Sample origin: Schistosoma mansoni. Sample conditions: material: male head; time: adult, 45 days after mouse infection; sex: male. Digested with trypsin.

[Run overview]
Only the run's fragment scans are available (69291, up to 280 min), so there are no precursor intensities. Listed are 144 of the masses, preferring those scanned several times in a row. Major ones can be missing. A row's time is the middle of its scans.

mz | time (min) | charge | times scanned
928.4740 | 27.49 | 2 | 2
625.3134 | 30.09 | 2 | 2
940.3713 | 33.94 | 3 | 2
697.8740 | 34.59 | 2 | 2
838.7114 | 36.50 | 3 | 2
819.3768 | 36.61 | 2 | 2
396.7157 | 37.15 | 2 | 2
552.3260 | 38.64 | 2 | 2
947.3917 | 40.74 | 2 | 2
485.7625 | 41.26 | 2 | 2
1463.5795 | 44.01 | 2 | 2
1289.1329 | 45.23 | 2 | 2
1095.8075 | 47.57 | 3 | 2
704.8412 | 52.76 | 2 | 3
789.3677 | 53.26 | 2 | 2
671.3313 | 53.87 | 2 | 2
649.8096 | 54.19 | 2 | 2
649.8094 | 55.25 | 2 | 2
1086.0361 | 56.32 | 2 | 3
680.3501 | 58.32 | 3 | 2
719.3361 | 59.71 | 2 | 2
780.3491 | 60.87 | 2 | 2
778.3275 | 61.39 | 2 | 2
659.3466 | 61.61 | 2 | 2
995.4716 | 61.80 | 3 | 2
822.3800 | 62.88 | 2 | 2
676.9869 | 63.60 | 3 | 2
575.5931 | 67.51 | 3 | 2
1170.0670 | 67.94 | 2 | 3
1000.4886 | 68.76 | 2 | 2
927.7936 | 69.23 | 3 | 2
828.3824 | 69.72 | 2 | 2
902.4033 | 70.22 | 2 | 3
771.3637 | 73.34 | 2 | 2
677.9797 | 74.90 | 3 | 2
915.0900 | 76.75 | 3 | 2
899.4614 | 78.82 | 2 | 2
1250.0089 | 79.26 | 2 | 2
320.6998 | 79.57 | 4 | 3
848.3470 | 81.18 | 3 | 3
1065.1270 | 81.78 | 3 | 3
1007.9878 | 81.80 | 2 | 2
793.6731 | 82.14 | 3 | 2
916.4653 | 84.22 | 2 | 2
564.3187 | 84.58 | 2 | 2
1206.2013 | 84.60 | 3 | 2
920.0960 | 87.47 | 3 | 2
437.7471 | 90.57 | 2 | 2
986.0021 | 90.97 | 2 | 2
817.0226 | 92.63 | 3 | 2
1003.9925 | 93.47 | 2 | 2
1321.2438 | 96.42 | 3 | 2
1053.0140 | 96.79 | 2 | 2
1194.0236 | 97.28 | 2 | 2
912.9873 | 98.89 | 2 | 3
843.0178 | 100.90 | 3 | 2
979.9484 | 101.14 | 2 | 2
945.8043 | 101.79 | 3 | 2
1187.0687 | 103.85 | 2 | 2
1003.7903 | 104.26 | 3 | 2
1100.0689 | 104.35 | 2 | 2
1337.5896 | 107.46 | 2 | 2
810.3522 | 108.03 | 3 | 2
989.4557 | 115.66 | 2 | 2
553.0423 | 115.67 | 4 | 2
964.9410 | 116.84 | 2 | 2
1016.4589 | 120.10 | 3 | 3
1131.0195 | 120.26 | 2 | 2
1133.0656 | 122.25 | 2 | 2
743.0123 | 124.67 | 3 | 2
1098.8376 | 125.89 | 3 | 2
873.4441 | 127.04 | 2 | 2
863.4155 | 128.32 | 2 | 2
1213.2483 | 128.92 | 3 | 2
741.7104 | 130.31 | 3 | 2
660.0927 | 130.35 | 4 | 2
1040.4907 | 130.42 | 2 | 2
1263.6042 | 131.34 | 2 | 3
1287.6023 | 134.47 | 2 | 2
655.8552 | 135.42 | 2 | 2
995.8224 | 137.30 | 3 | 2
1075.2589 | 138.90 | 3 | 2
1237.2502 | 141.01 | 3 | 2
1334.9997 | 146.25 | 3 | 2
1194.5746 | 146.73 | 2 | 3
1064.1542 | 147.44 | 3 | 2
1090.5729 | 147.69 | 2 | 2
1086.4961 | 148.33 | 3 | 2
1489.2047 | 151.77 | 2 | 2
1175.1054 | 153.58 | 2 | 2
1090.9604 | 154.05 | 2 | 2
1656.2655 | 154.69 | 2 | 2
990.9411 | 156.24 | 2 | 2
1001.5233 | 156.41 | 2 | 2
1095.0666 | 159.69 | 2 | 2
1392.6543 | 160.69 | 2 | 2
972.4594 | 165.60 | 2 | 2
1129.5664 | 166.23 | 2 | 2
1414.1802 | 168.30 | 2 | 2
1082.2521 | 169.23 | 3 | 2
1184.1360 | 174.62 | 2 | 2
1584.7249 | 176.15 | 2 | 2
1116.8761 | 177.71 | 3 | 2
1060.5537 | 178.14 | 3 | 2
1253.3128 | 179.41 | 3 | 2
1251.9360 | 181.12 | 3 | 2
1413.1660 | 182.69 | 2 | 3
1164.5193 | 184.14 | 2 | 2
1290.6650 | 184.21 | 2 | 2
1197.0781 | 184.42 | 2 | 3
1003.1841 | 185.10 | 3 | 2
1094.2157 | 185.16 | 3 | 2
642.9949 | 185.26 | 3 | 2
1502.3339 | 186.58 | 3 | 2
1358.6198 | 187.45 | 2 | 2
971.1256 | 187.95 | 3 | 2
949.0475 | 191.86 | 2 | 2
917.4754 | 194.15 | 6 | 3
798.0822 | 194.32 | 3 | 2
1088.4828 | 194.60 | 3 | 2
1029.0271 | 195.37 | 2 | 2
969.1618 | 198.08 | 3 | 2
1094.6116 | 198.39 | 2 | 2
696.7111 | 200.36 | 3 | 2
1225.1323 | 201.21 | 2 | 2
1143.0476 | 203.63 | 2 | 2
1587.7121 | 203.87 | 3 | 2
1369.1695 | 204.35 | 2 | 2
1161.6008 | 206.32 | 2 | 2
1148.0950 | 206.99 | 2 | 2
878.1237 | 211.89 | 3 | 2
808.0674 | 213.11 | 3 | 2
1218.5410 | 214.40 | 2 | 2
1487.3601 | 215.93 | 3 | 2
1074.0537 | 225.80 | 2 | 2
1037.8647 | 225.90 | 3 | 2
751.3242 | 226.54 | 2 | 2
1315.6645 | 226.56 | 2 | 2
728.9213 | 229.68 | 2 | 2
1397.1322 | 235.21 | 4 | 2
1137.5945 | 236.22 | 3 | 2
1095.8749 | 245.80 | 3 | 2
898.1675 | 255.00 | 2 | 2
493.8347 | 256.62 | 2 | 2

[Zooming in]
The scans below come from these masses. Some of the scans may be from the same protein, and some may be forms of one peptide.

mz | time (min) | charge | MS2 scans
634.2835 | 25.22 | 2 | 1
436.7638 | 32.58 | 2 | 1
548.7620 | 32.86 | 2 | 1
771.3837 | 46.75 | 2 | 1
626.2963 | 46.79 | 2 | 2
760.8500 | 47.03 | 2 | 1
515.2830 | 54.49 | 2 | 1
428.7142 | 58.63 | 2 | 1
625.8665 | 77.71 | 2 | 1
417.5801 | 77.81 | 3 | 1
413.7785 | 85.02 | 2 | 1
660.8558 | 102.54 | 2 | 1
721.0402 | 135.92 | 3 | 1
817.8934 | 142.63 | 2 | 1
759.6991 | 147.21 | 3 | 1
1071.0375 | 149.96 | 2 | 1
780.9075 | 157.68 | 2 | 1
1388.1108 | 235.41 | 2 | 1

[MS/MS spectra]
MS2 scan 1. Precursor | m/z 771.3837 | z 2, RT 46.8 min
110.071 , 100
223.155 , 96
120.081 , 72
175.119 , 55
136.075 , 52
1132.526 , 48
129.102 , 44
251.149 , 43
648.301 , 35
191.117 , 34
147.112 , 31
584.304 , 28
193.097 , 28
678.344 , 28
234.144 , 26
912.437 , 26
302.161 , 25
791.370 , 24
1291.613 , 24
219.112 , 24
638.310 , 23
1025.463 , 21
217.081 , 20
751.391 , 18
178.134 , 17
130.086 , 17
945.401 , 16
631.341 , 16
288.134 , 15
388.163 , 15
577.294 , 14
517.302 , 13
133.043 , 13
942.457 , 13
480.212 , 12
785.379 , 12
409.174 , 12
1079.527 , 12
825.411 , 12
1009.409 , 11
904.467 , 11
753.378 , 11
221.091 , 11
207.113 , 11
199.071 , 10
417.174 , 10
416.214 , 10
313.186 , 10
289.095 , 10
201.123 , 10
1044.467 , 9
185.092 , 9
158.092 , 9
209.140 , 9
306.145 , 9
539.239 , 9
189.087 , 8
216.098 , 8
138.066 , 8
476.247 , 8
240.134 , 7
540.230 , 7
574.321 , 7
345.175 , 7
Best hit: HIC(cam)QVIC(cam)GGPSVSK
Confidence in the match: 0.99
Source protein: Aldehyde dehydrogenase (A0A3Q0KTF3)
Peak assignments:
147.112: y1
234.144: y2
517.302: y5
574.321: y6
631.341: y7
791.370: y8
1291.613: y12
251.149: b2
539.239: b4
638.310: b5
751.391: b6
1025.463: b9
129.102: y1-H2O
130.086: y1-NH3
223.155: a2
388.163: int C(cam)QV
110.071: Imm-H
133.043: Imm-C(cam)

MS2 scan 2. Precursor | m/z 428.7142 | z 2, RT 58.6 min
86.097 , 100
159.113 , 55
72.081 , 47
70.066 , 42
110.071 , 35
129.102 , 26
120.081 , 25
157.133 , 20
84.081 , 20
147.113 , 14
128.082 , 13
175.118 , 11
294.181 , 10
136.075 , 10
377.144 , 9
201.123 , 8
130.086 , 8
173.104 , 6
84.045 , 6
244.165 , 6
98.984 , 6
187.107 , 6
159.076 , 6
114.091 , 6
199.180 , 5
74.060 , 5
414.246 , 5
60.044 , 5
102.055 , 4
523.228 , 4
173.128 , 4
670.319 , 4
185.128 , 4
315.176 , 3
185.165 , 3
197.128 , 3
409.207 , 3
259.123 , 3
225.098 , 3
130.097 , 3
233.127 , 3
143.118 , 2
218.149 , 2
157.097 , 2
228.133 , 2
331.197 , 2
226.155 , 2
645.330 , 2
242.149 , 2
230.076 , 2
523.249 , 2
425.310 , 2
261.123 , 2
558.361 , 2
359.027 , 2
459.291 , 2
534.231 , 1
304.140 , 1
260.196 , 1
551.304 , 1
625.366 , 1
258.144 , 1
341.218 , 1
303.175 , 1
Best hit: SVFNDFK
Confidence in the match: 0.99
Source protein: Aldehyde dehydrogenase (A0A3Q0KTF3)
Peak assignments:
147.113: y1
294.181: y2
409.207: y3
523.249: y4
670.319: y5
187.107: b2
129.102: y1-H2O
130.086: y1-NH3
60.044: a1
159.113: a2
377.144: int FND
72.081: Imm-V
84.081: Imm-K-NH3
120.081: Imm-F

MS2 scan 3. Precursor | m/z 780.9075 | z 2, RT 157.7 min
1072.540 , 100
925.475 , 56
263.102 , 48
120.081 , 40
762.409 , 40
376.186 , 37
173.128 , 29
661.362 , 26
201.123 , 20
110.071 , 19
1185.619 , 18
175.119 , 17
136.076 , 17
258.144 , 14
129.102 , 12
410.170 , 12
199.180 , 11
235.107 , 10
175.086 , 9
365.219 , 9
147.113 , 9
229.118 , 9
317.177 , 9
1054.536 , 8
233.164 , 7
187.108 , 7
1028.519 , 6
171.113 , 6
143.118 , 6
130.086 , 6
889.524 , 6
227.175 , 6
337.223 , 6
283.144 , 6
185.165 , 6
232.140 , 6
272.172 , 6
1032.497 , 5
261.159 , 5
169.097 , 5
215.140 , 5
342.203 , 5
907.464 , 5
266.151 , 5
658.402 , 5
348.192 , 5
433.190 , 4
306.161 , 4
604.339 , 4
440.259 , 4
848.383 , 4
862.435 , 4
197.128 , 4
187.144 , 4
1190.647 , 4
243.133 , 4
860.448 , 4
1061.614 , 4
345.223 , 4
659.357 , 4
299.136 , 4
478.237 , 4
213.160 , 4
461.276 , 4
Best hit: FDLIFYTGGTTIGR
Confidence in the match: 0.99
Source protein: Aldehyde dehydrogenase (A0A3Q0KTF3)
Peak assignments:
175.119: y1
232.140: y2
345.223: y3
604.339: y6
661.362: y7
762.409: y8
925.475: y9
1072.540: y10
1185.619: y11
263.102: b2
376.186: b3
907.464: y9-H2O
1054.536: y10-H2O
235.107: a2
348.192: a3
143.118: int IG-CO
171.113: int IG
187.144: int TI-CO
197.128: int TI-H2O
199.180: int LI-CO
201.123: int DL-CO
215.140: int TI
227.175: int LI
229.118: int DL
233.164: int IF-CO
261.159: int IF
342.203: int DLI
120.081: Imm-F
136.076: Imm-Y

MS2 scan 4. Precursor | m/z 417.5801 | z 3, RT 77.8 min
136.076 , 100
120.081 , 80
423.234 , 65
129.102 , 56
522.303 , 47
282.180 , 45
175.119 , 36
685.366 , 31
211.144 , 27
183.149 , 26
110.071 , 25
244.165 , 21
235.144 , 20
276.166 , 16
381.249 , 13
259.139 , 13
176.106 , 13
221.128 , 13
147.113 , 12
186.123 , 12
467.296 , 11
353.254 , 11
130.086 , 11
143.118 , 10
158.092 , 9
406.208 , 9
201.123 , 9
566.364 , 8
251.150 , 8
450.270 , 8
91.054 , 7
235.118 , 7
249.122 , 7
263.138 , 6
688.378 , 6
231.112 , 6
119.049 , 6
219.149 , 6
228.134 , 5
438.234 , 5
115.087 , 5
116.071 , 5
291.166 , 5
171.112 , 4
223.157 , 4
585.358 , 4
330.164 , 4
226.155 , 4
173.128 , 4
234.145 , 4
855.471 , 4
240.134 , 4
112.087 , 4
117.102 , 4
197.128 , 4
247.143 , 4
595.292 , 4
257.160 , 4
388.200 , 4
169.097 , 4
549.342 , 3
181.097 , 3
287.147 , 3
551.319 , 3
Best hit: GKPLAVYVFTR
Confidence in the match: 0.98
Source protein: Aldehyde dehydrogenase (A0A3Q0KTF3)
Peak assignments:
175.119: y1
276.166: y2
423.234: y3
522.303: y4
685.366: y5
855.471: y7
186.123: b2
467.296: b5
566.364: b6
158.092: y1-NH3
259.139: y2-NH3
406.208: y3-NH3
169.097: b2-NH3
450.270: b5-NH3
549.342: b6-NH3
143.118: int AV-CO
171.112: int AV
183.149: int PL-CO
211.144: int PL
219.149: int VF-CO
221.128: int FT-CO
226.155: int KP
231.112: int FT-H2O
235.144: int VY-CO
247.143: int VF
249.122: int FT
263.138: int VY
282.180: int PLA
381.249: int PLAV
112.087: Imm-R-NH3
120.081: Imm-F
136.076: Imm-Y

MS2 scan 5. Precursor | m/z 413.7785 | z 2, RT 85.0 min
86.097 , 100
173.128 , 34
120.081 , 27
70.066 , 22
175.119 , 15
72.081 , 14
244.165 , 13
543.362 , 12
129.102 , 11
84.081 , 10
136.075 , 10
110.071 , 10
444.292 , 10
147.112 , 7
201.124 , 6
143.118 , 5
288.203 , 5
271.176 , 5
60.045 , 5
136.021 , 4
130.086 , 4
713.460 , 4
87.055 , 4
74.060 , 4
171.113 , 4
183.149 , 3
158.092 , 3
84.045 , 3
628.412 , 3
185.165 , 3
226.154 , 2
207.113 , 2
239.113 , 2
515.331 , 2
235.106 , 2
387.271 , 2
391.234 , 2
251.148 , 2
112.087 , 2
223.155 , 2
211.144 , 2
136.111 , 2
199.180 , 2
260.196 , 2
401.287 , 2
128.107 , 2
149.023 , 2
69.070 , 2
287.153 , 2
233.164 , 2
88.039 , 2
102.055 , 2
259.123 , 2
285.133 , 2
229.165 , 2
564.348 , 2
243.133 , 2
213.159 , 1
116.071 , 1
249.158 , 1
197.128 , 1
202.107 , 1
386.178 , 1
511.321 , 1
Best hit: LGIVGVLR
Confidence in the match: 0.99
Source protein: NADH-ubiquinone oxidoreductase chain 4 (ND4, Q9MD45)
Peak assignments:
175.119: y1
288.203: y2
387.271: y3
444.292: y4
543.362: y5
713.460: y7
171.113: b2
158.092: y1-NH3
271.176: y2-NH3
143.118: a2
185.165: int IV-CO
213.159: int IV
72.081: Imm-V
86.097: Imm-L/I
112.087: Imm-R-NH3

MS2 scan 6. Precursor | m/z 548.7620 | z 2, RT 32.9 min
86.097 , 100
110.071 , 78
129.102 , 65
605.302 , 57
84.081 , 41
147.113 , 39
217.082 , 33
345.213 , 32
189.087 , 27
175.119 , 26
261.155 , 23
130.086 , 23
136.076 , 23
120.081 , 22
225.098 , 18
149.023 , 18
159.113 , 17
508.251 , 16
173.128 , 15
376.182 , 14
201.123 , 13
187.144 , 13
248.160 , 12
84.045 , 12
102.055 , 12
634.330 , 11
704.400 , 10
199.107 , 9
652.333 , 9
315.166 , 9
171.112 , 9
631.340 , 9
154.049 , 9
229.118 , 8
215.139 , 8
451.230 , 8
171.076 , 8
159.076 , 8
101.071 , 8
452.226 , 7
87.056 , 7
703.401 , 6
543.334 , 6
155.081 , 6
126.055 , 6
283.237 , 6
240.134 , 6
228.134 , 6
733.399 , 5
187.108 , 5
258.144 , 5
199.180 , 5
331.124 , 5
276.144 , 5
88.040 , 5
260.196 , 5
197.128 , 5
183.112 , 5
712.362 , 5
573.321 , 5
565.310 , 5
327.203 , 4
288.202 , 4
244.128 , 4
Best hit: SEVEYIN(deam)NK
Confidence in the match: 0.95
Source protein: Aldehyde dehydrogenase (A0A3Q0KTF3)
Peak assignments:
147.113: y1
261.155: y2
376.182: y3
652.333: y5
217.082: b2
129.102: y1-H2O
130.086: y1-NH3
244.128: y2-NH3
189.087: a2
84.045: Imm-E-H2O
84.081: Imm-K-NH3
86.097: Imm-L/I
87.056: Imm-N
102.055: Imm-E
136.076: Imm-Y

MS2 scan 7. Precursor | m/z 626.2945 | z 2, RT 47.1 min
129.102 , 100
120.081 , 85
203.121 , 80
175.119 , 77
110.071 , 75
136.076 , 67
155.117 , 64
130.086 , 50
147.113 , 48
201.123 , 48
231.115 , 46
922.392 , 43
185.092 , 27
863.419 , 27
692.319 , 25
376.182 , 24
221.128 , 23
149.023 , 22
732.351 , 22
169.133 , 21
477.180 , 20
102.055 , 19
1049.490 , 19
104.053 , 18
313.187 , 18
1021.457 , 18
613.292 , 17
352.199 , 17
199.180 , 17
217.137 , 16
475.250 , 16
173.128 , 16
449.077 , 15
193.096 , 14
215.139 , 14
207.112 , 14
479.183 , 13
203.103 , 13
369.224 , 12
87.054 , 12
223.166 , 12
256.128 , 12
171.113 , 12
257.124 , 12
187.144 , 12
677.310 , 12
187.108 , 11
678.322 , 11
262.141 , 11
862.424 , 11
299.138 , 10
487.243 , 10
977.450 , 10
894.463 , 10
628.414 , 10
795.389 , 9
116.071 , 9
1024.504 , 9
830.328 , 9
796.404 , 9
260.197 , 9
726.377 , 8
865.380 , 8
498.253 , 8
Best hit: VMVGGMSDVNDK
Confidence in the match: 0.90
Source protein: Aldehyde dehydrogenase (A0A3Q0KTF3)
Peak assignments:
147.113: y1
262.141: y2
376.182: y3
475.250: y4
677.310: y6
922.392: y9
1021.457: y10
231.115: b2
129.102: y1-H2O
130.086: y1-NH3
203.121: a2
87.054: Imm-N
104.053: Imm-M

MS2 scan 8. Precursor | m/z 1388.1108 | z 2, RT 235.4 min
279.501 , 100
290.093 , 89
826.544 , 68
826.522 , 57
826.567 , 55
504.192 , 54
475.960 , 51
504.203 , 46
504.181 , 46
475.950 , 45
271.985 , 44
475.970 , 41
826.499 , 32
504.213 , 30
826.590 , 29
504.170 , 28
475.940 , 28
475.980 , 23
Best hit: none found

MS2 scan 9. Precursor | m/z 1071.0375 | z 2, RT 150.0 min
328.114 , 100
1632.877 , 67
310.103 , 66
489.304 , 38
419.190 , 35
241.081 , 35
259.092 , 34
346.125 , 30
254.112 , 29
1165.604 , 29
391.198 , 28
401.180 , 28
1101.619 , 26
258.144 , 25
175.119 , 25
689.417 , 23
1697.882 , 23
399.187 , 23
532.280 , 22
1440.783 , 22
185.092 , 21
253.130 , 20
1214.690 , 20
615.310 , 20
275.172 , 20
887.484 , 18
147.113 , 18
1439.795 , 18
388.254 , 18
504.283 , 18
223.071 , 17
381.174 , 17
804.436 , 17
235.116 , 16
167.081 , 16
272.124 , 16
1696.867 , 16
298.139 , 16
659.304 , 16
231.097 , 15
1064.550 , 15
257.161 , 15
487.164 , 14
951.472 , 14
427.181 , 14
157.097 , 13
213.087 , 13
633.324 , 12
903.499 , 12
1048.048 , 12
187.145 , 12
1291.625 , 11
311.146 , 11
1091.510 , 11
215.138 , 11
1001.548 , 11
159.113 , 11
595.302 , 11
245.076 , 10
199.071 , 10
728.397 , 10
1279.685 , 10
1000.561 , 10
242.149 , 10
Best hit: EESVPSSFITLM(ox)DTVTIQK
Confidence in the match: 0.99
Source protein: Aldehyde dehydrogenase (A0A3Q0KTF3)
Peak assignments:
147.113: y1
275.172: y2
388.254: y3
489.304: y4
689.417: y6
804.436: y7
951.472: y8
1064.550: y9
1165.604: y10
1696.867: y15
259.092: b2
346.125: b3
257.161: y2-H2O
258.144: y2-NH3
887.484: y8-CH4SO
1000.561: y9-CH4SO
1214.690: y11-CH4SO
1632.877: y15-CH4SO
241.081: b2-H2O
328.114: b3-H2O
427.181: b4-H2O
231.097: a2
254.112: int PSS-H2O
272.124: int PSS
419.190: int PSSF
633.324: int PSSFIT
1697.882: y15 iso1

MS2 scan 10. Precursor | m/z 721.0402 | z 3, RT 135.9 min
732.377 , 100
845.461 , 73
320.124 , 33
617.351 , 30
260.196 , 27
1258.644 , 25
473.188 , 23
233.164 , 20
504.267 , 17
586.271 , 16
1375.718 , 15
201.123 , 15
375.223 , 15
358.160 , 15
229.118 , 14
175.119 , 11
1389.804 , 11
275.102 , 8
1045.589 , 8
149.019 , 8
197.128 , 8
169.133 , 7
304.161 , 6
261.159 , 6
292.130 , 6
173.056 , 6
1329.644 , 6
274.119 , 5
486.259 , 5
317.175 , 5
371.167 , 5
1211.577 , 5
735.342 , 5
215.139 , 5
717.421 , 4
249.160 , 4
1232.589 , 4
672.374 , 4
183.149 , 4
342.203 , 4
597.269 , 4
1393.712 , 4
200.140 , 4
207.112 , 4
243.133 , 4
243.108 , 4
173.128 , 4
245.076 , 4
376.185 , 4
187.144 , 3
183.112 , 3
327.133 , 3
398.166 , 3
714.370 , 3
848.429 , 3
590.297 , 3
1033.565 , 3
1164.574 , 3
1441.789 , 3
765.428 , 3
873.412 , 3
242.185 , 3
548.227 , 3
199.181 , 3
Best hit: GGAYGGGAIAKPEALLFYSYR
Confidence in the match: 0.60
Alternatives: none of these (0.40)
Source protein: Presequence protease, mitochondrial (A0A3Q0KP01), if the peptide is right
Peak assignments:
175.119: y1
735.342: y5
848.429: y6
1258.644: y10

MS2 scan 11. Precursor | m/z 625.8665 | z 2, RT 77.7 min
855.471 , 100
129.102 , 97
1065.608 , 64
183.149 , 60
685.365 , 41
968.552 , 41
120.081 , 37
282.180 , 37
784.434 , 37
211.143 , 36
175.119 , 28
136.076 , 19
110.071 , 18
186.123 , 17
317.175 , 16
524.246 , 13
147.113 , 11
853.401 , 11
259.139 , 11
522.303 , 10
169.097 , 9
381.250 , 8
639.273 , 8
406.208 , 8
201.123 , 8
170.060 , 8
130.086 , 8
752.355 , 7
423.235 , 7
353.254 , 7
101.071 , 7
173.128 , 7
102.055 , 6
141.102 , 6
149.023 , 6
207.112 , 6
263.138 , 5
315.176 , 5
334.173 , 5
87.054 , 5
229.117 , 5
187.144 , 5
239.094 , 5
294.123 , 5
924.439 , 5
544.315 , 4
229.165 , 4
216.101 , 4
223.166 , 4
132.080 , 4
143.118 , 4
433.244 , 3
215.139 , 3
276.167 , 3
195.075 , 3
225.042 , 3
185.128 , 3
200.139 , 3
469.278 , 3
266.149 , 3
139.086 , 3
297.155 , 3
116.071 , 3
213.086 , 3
Same neutral mass as scan 4, at another charge and at about the same time. The peaks in common include that scan's b2, y1, y2, y3, y4, y5 and y7.
Best hit: GKPLAVYVFTR
Confidence in the match: 0.99
Source protein: Aldehyde dehydrogenase (A0A3Q0KTF3)
Peak assignments:
175.119: y1
276.167: y2
423.235: y3
522.303: y4
685.365: y5
784.434: y6
855.471: y7
968.552: y8
1065.608: y9
186.123: b2
259.139: y2-NH3
406.208: y3-NH3
169.097: b2-NH3
266.149: b3-NH3
183.149: int PL-CO
185.128: int LA
211.143: int PL
263.138: int VY
282.180: int PLA
334.173: int AVY
381.250: int PLAV
433.244: int AVYV
544.315: int PLAVY
120.081: Imm-F
136.076: Imm-Y

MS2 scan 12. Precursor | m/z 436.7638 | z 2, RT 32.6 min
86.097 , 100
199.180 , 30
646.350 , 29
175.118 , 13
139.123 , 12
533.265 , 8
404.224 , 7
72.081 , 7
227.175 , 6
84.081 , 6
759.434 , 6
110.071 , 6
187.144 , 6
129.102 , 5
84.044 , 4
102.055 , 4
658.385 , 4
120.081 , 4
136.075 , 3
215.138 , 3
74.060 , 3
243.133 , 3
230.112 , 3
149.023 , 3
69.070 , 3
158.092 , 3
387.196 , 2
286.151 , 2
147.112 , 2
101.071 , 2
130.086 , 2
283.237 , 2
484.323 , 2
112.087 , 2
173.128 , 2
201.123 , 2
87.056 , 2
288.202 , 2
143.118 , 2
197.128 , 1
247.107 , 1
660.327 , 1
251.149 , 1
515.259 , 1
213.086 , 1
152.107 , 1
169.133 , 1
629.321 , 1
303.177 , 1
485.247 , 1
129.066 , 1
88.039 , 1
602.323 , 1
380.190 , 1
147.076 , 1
Best hit: IILETQR
Confidence in the match: 0.99
Source protein: Aldehyde dehydrogenase (A0A3Q0KTF3)
Peak assignments:
175.118: y1
303.177: y2
404.224: y3
533.265: y4
646.350: y5
759.434: y6
227.175: b2
158.092: y1-NH3
286.151: y2-NH3
387.196: y3-NH3
515.259: y4-H2O
629.321: y5-NH3
199.180: a2
215.138: int LE-CO
230.112: int TQ
243.133: int LE
74.060: Imm-T
84.044: Imm-E-H2O
86.097: Imm-L/I
101.071: Imm-Q
102.055: Imm-E
112.087: Imm-R-NH3

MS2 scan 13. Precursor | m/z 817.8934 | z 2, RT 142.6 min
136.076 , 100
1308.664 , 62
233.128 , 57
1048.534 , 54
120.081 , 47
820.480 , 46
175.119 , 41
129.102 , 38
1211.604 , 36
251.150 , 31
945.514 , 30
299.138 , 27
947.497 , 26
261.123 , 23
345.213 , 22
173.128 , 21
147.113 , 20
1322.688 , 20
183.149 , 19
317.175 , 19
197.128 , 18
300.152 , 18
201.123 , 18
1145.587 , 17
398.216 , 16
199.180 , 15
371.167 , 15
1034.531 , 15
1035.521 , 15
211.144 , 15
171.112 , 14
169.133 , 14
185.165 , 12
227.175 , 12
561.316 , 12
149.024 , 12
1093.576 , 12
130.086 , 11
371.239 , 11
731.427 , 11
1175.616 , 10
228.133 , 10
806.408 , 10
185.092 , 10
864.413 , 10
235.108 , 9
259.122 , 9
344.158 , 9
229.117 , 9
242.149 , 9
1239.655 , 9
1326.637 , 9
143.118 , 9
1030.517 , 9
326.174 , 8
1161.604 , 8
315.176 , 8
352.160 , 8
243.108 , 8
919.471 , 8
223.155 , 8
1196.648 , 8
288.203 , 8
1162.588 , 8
Best hit: YYPYTESGLSWLR
Confidence in the match: 0.99
Source protein: Aldehyde dehydrogenase (A0A3Q0KTF3)
Peak assignments:
175.119: y1
288.203: y2
561.316: y4
731.427: y6
947.497: y8
1048.534: y9
1211.604: y10
1308.664: y11
1030.517: y9-H2O
299.138: a2
136.076: Imm-Y

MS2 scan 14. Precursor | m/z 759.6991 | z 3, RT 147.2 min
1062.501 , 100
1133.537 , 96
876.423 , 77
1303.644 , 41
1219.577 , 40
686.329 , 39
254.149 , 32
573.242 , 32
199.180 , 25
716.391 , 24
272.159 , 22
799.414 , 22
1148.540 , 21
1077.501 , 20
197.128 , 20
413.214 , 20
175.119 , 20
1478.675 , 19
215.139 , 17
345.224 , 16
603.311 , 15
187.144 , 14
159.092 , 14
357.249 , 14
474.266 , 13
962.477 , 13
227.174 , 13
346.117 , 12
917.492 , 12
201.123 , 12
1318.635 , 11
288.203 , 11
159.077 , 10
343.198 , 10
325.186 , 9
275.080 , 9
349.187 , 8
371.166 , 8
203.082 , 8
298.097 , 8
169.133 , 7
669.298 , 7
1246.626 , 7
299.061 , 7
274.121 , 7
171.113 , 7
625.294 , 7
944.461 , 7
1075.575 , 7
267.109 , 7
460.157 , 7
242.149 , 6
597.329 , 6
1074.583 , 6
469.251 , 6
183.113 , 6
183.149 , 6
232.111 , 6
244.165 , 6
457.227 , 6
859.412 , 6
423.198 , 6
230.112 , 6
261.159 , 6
Best hit: LLNC(cam)GQIC(cam)VAADYLLC(cam)HEK
Confidence in the match: 0.99
Source protein: Aldehyde dehydrogenase (A0A3Q0KTF3)
Peak assignments:
413.214: y3
573.242: y4
962.477: y7
1077.501: y8
1148.540: y9
1219.577: y10
1318.635: y11
227.174: b2
686.329: b6
799.414: b7
1478.675: b13
944.461: y7-H2O
669.298: b6-NH3
199.180: a2
242.149: int VAA
346.117: int C(cam)GQ
Likely also present: LTGLAWC(cam)LEEGLR/2 at m/z 759.39, with y1 175.119, b2 215.139, b3 272.159, y2 288.203, y3 345.224, y4 474.266, y5 603.311, y6 716.391, y7 876.423, y8 1062.501, y9 1133.537, y10 1246.626, y11 1303.644

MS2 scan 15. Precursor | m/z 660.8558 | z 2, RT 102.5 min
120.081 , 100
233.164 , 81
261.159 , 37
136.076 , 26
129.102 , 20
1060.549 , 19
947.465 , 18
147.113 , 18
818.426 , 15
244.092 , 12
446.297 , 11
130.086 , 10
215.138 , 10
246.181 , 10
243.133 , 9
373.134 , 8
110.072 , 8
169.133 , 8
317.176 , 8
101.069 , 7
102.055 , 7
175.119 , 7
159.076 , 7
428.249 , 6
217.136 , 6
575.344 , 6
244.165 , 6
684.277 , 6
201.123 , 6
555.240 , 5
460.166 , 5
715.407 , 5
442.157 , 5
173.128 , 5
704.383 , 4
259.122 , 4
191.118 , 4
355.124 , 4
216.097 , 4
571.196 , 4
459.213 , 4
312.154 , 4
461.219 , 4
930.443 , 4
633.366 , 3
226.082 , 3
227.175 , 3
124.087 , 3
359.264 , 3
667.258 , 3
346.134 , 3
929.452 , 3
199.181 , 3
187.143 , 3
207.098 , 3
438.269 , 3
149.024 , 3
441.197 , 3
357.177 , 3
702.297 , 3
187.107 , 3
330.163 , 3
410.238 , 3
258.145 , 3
Best hit: LFLENEESIVK
Confidence in the match: 0.99
Source protein: Aldehyde dehydrogenase (A0A3Q0KTF3)
Peak assignments:
147.113: y1
246.181: y2
359.264: y3
446.297: y4
575.344: y5
704.383: y6
818.426: y7
947.465: y8
1060.549: y9
261.159: b2
129.102: y1-H2O
130.086: y1-NH3
929.452: y8-H2O
930.443: y8-NH3
233.164: a2
173.128: int SI-CO
201.123: int SI
215.138: int LE-CO
216.097: int EN-CO
226.082: int EN-H2O
243.133: int LE
244.092: int EN
312.154: int ESI-H2O
330.163: int ESI
355.124: int ENE-H2O
357.177: int LEN
373.134: int ENE
460.166: int NEES
102.055: Imm-E
120.081: Imm-F

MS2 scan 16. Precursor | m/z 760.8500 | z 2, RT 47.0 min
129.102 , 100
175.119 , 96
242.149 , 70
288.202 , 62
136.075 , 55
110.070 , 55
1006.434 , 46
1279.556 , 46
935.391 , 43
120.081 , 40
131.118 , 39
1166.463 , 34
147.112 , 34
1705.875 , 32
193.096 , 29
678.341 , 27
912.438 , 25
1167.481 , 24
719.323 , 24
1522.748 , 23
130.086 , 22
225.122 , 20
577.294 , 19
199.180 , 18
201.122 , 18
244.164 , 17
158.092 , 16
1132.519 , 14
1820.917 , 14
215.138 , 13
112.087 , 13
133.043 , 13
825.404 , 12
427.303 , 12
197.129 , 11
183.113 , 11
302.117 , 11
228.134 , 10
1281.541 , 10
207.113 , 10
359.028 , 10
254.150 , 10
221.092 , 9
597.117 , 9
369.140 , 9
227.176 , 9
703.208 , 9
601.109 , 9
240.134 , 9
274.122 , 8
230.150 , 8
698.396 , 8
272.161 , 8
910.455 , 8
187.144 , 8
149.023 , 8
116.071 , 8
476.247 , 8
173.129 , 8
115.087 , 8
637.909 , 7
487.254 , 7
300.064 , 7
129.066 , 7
Best hit: LQLC(cam)ASEC(cam)ANQAR
Confidence in the match: 0.99
Source protein: Protein FAM136A (G4LVF8)
Peak assignments:
175.119: y1
719.323: y6
935.391: y8
1006.434: y9
1166.463: y10
1279.556: y11
242.149: b2
158.092: y1-NH3
225.122: b2-NH3
112.087: Imm-R-NH3
133.043: Imm-C(cam)

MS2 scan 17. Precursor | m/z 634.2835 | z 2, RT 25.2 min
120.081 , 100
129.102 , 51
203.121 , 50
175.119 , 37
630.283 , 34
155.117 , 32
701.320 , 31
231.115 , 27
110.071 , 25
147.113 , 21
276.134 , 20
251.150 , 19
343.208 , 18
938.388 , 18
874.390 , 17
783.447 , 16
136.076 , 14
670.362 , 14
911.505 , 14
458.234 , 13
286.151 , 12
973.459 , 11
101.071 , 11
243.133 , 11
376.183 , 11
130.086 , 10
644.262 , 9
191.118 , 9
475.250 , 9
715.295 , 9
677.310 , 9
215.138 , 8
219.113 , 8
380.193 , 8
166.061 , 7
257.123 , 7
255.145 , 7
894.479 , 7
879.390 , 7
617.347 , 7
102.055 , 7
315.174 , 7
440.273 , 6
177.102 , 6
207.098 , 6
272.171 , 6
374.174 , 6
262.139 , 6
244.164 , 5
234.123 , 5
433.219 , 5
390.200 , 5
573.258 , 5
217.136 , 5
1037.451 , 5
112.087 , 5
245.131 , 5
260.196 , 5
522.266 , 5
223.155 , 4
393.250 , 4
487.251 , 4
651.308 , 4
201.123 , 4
Relative to scan 7, this peptide measures about 15.98 Da heavier. The peaks in common include scan 7's b2, y1, y2, y3, y4 and y6. Shifted by that mass: that scan's y9 to 938.388, y10 to 1037.451.
Best hit: VMVGGM(ox)SDVNDK
Confidence in the match: 0.99
Source protein: Aldehyde dehydrogenase (A0A3Q0KTF3)
Peak assignments:
147.113: y1
262.139: y2
376.183: y3
475.250: y4
677.310: y6
938.388: y9
1037.451: y10
231.115: b2
129.102: y1-H2O
130.086: y1-NH3
874.390: y9-CH4SO
973.459: y10-CH4SO
203.121: a2

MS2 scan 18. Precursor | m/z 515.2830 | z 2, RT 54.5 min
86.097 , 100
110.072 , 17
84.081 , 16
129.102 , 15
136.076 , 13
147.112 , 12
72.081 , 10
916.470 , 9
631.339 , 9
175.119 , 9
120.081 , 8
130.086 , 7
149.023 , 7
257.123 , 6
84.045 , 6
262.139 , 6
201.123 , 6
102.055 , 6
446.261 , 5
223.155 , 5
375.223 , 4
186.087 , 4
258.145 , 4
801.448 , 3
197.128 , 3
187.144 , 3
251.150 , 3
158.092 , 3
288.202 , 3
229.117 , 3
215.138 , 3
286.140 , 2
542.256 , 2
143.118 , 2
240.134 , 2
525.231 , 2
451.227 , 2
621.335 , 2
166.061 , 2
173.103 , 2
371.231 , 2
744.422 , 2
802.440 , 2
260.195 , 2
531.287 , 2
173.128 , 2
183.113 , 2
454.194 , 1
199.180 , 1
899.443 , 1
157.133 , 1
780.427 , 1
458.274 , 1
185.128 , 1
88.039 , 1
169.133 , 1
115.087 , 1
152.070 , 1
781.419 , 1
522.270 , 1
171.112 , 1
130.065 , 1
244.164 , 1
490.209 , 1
Best hit: IDGAVTGQLR
Confidence in the match: 0.55
Alternatives: none of these (0.45)
Source protein: Putative chromodomain helicase DNA binding protein (A0A3Q0KIA2), if the peptide is right
Peak assignments:
175.119: y1
288.202: y2
744.422: y7
801.448: y8
916.470: y9
229.117: b2
286.140: b3
158.092: y1-NH3
899.443: y9-NH3
201.123: a2
258.145: a3
143.118: int AV-CO
171.112: int AV
186.087: int GQ
72.081: Imm-V
84.045: Imm-Q-NH3
86.097: Imm-L/I
88.039: Imm-D

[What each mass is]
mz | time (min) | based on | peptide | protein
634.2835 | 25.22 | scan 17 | VMVGGM(ox)SDVNDK | Aldehyde dehydrogenase (A0A3Q0KTF3)
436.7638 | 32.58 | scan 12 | IILETQR | Aldehyde dehydrogenase (A0A3Q0KTF3)
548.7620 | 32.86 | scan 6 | SEVEYIN(deam)NK | Aldehyde dehydrogenase (A0A3Q0KTF3)
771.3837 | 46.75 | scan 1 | HIC(cam)QVIC(cam)GGPSVSK | Aldehyde dehydrogenase (A0A3Q0KTF3)
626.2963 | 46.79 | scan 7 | VMVGGMSDVNDK | Aldehyde dehydrogenase (A0A3Q0KTF3)
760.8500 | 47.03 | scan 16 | LQLC(cam)ASEC(cam)ANQAR | Protein FAM136A (G4LVF8)
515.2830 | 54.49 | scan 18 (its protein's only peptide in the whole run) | IDGAVTGQLR (uncertain) | Putative chromodomain helicase DNA binding protein (A0A3Q0KIA2), if the peptide is right (rests on one peptide)
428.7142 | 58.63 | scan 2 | SVFNDFK | Aldehyde dehydrogenase (A0A3Q0KTF3)
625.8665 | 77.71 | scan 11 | GKPLAVYVFTR | Aldehyde dehydrogenase (A0A3Q0KTF3)
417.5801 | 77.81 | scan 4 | GKPLAVYVFTR | Aldehyde dehydrogenase (A0A3Q0KTF3)
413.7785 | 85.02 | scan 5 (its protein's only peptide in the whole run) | LGIVGVLR | ND4 (rests on one peptide)
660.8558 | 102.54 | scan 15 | LFLENEESIVK | Aldehyde dehydrogenase (A0A3Q0KTF3)
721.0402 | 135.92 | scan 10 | GGAYGGGAIAKPEALLFYSYR (uncertain) | Presequence protease, mitochondrial (A0A3Q0KP01), if the peptide is right
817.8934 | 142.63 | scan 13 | YYPYTESGLSWLR | Aldehyde dehydrogenase (A0A3Q0KTF3)
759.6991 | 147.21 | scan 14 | LLNC(cam)GQIC(cam)VAADYLLC(cam)HEK | Aldehyde dehydrogenase (A0A3Q0KTF3)
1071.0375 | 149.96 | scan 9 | EESVPSSFITLM(ox)DTVTIQK | Aldehyde dehydrogenase (A0A3Q0KTF3)
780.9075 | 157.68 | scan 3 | FDLIFYTGGTTIGR | Aldehyde dehydrogenase (A0A3Q0KTF3)
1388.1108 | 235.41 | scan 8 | no label | -

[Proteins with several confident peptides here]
- Scans 1, 2, 3, 4, 6, 7, 9, 11, 12, 13, 14, 15 and 17: 11 peptides of Aldehyde dehydrogenase (A0A3Q0KTF3). These scans cover residues 37-47, 85-103, 162-196, 239-257, 307-318, 363-373, 376-382, 436-444 and 447-459 of its 473 residues.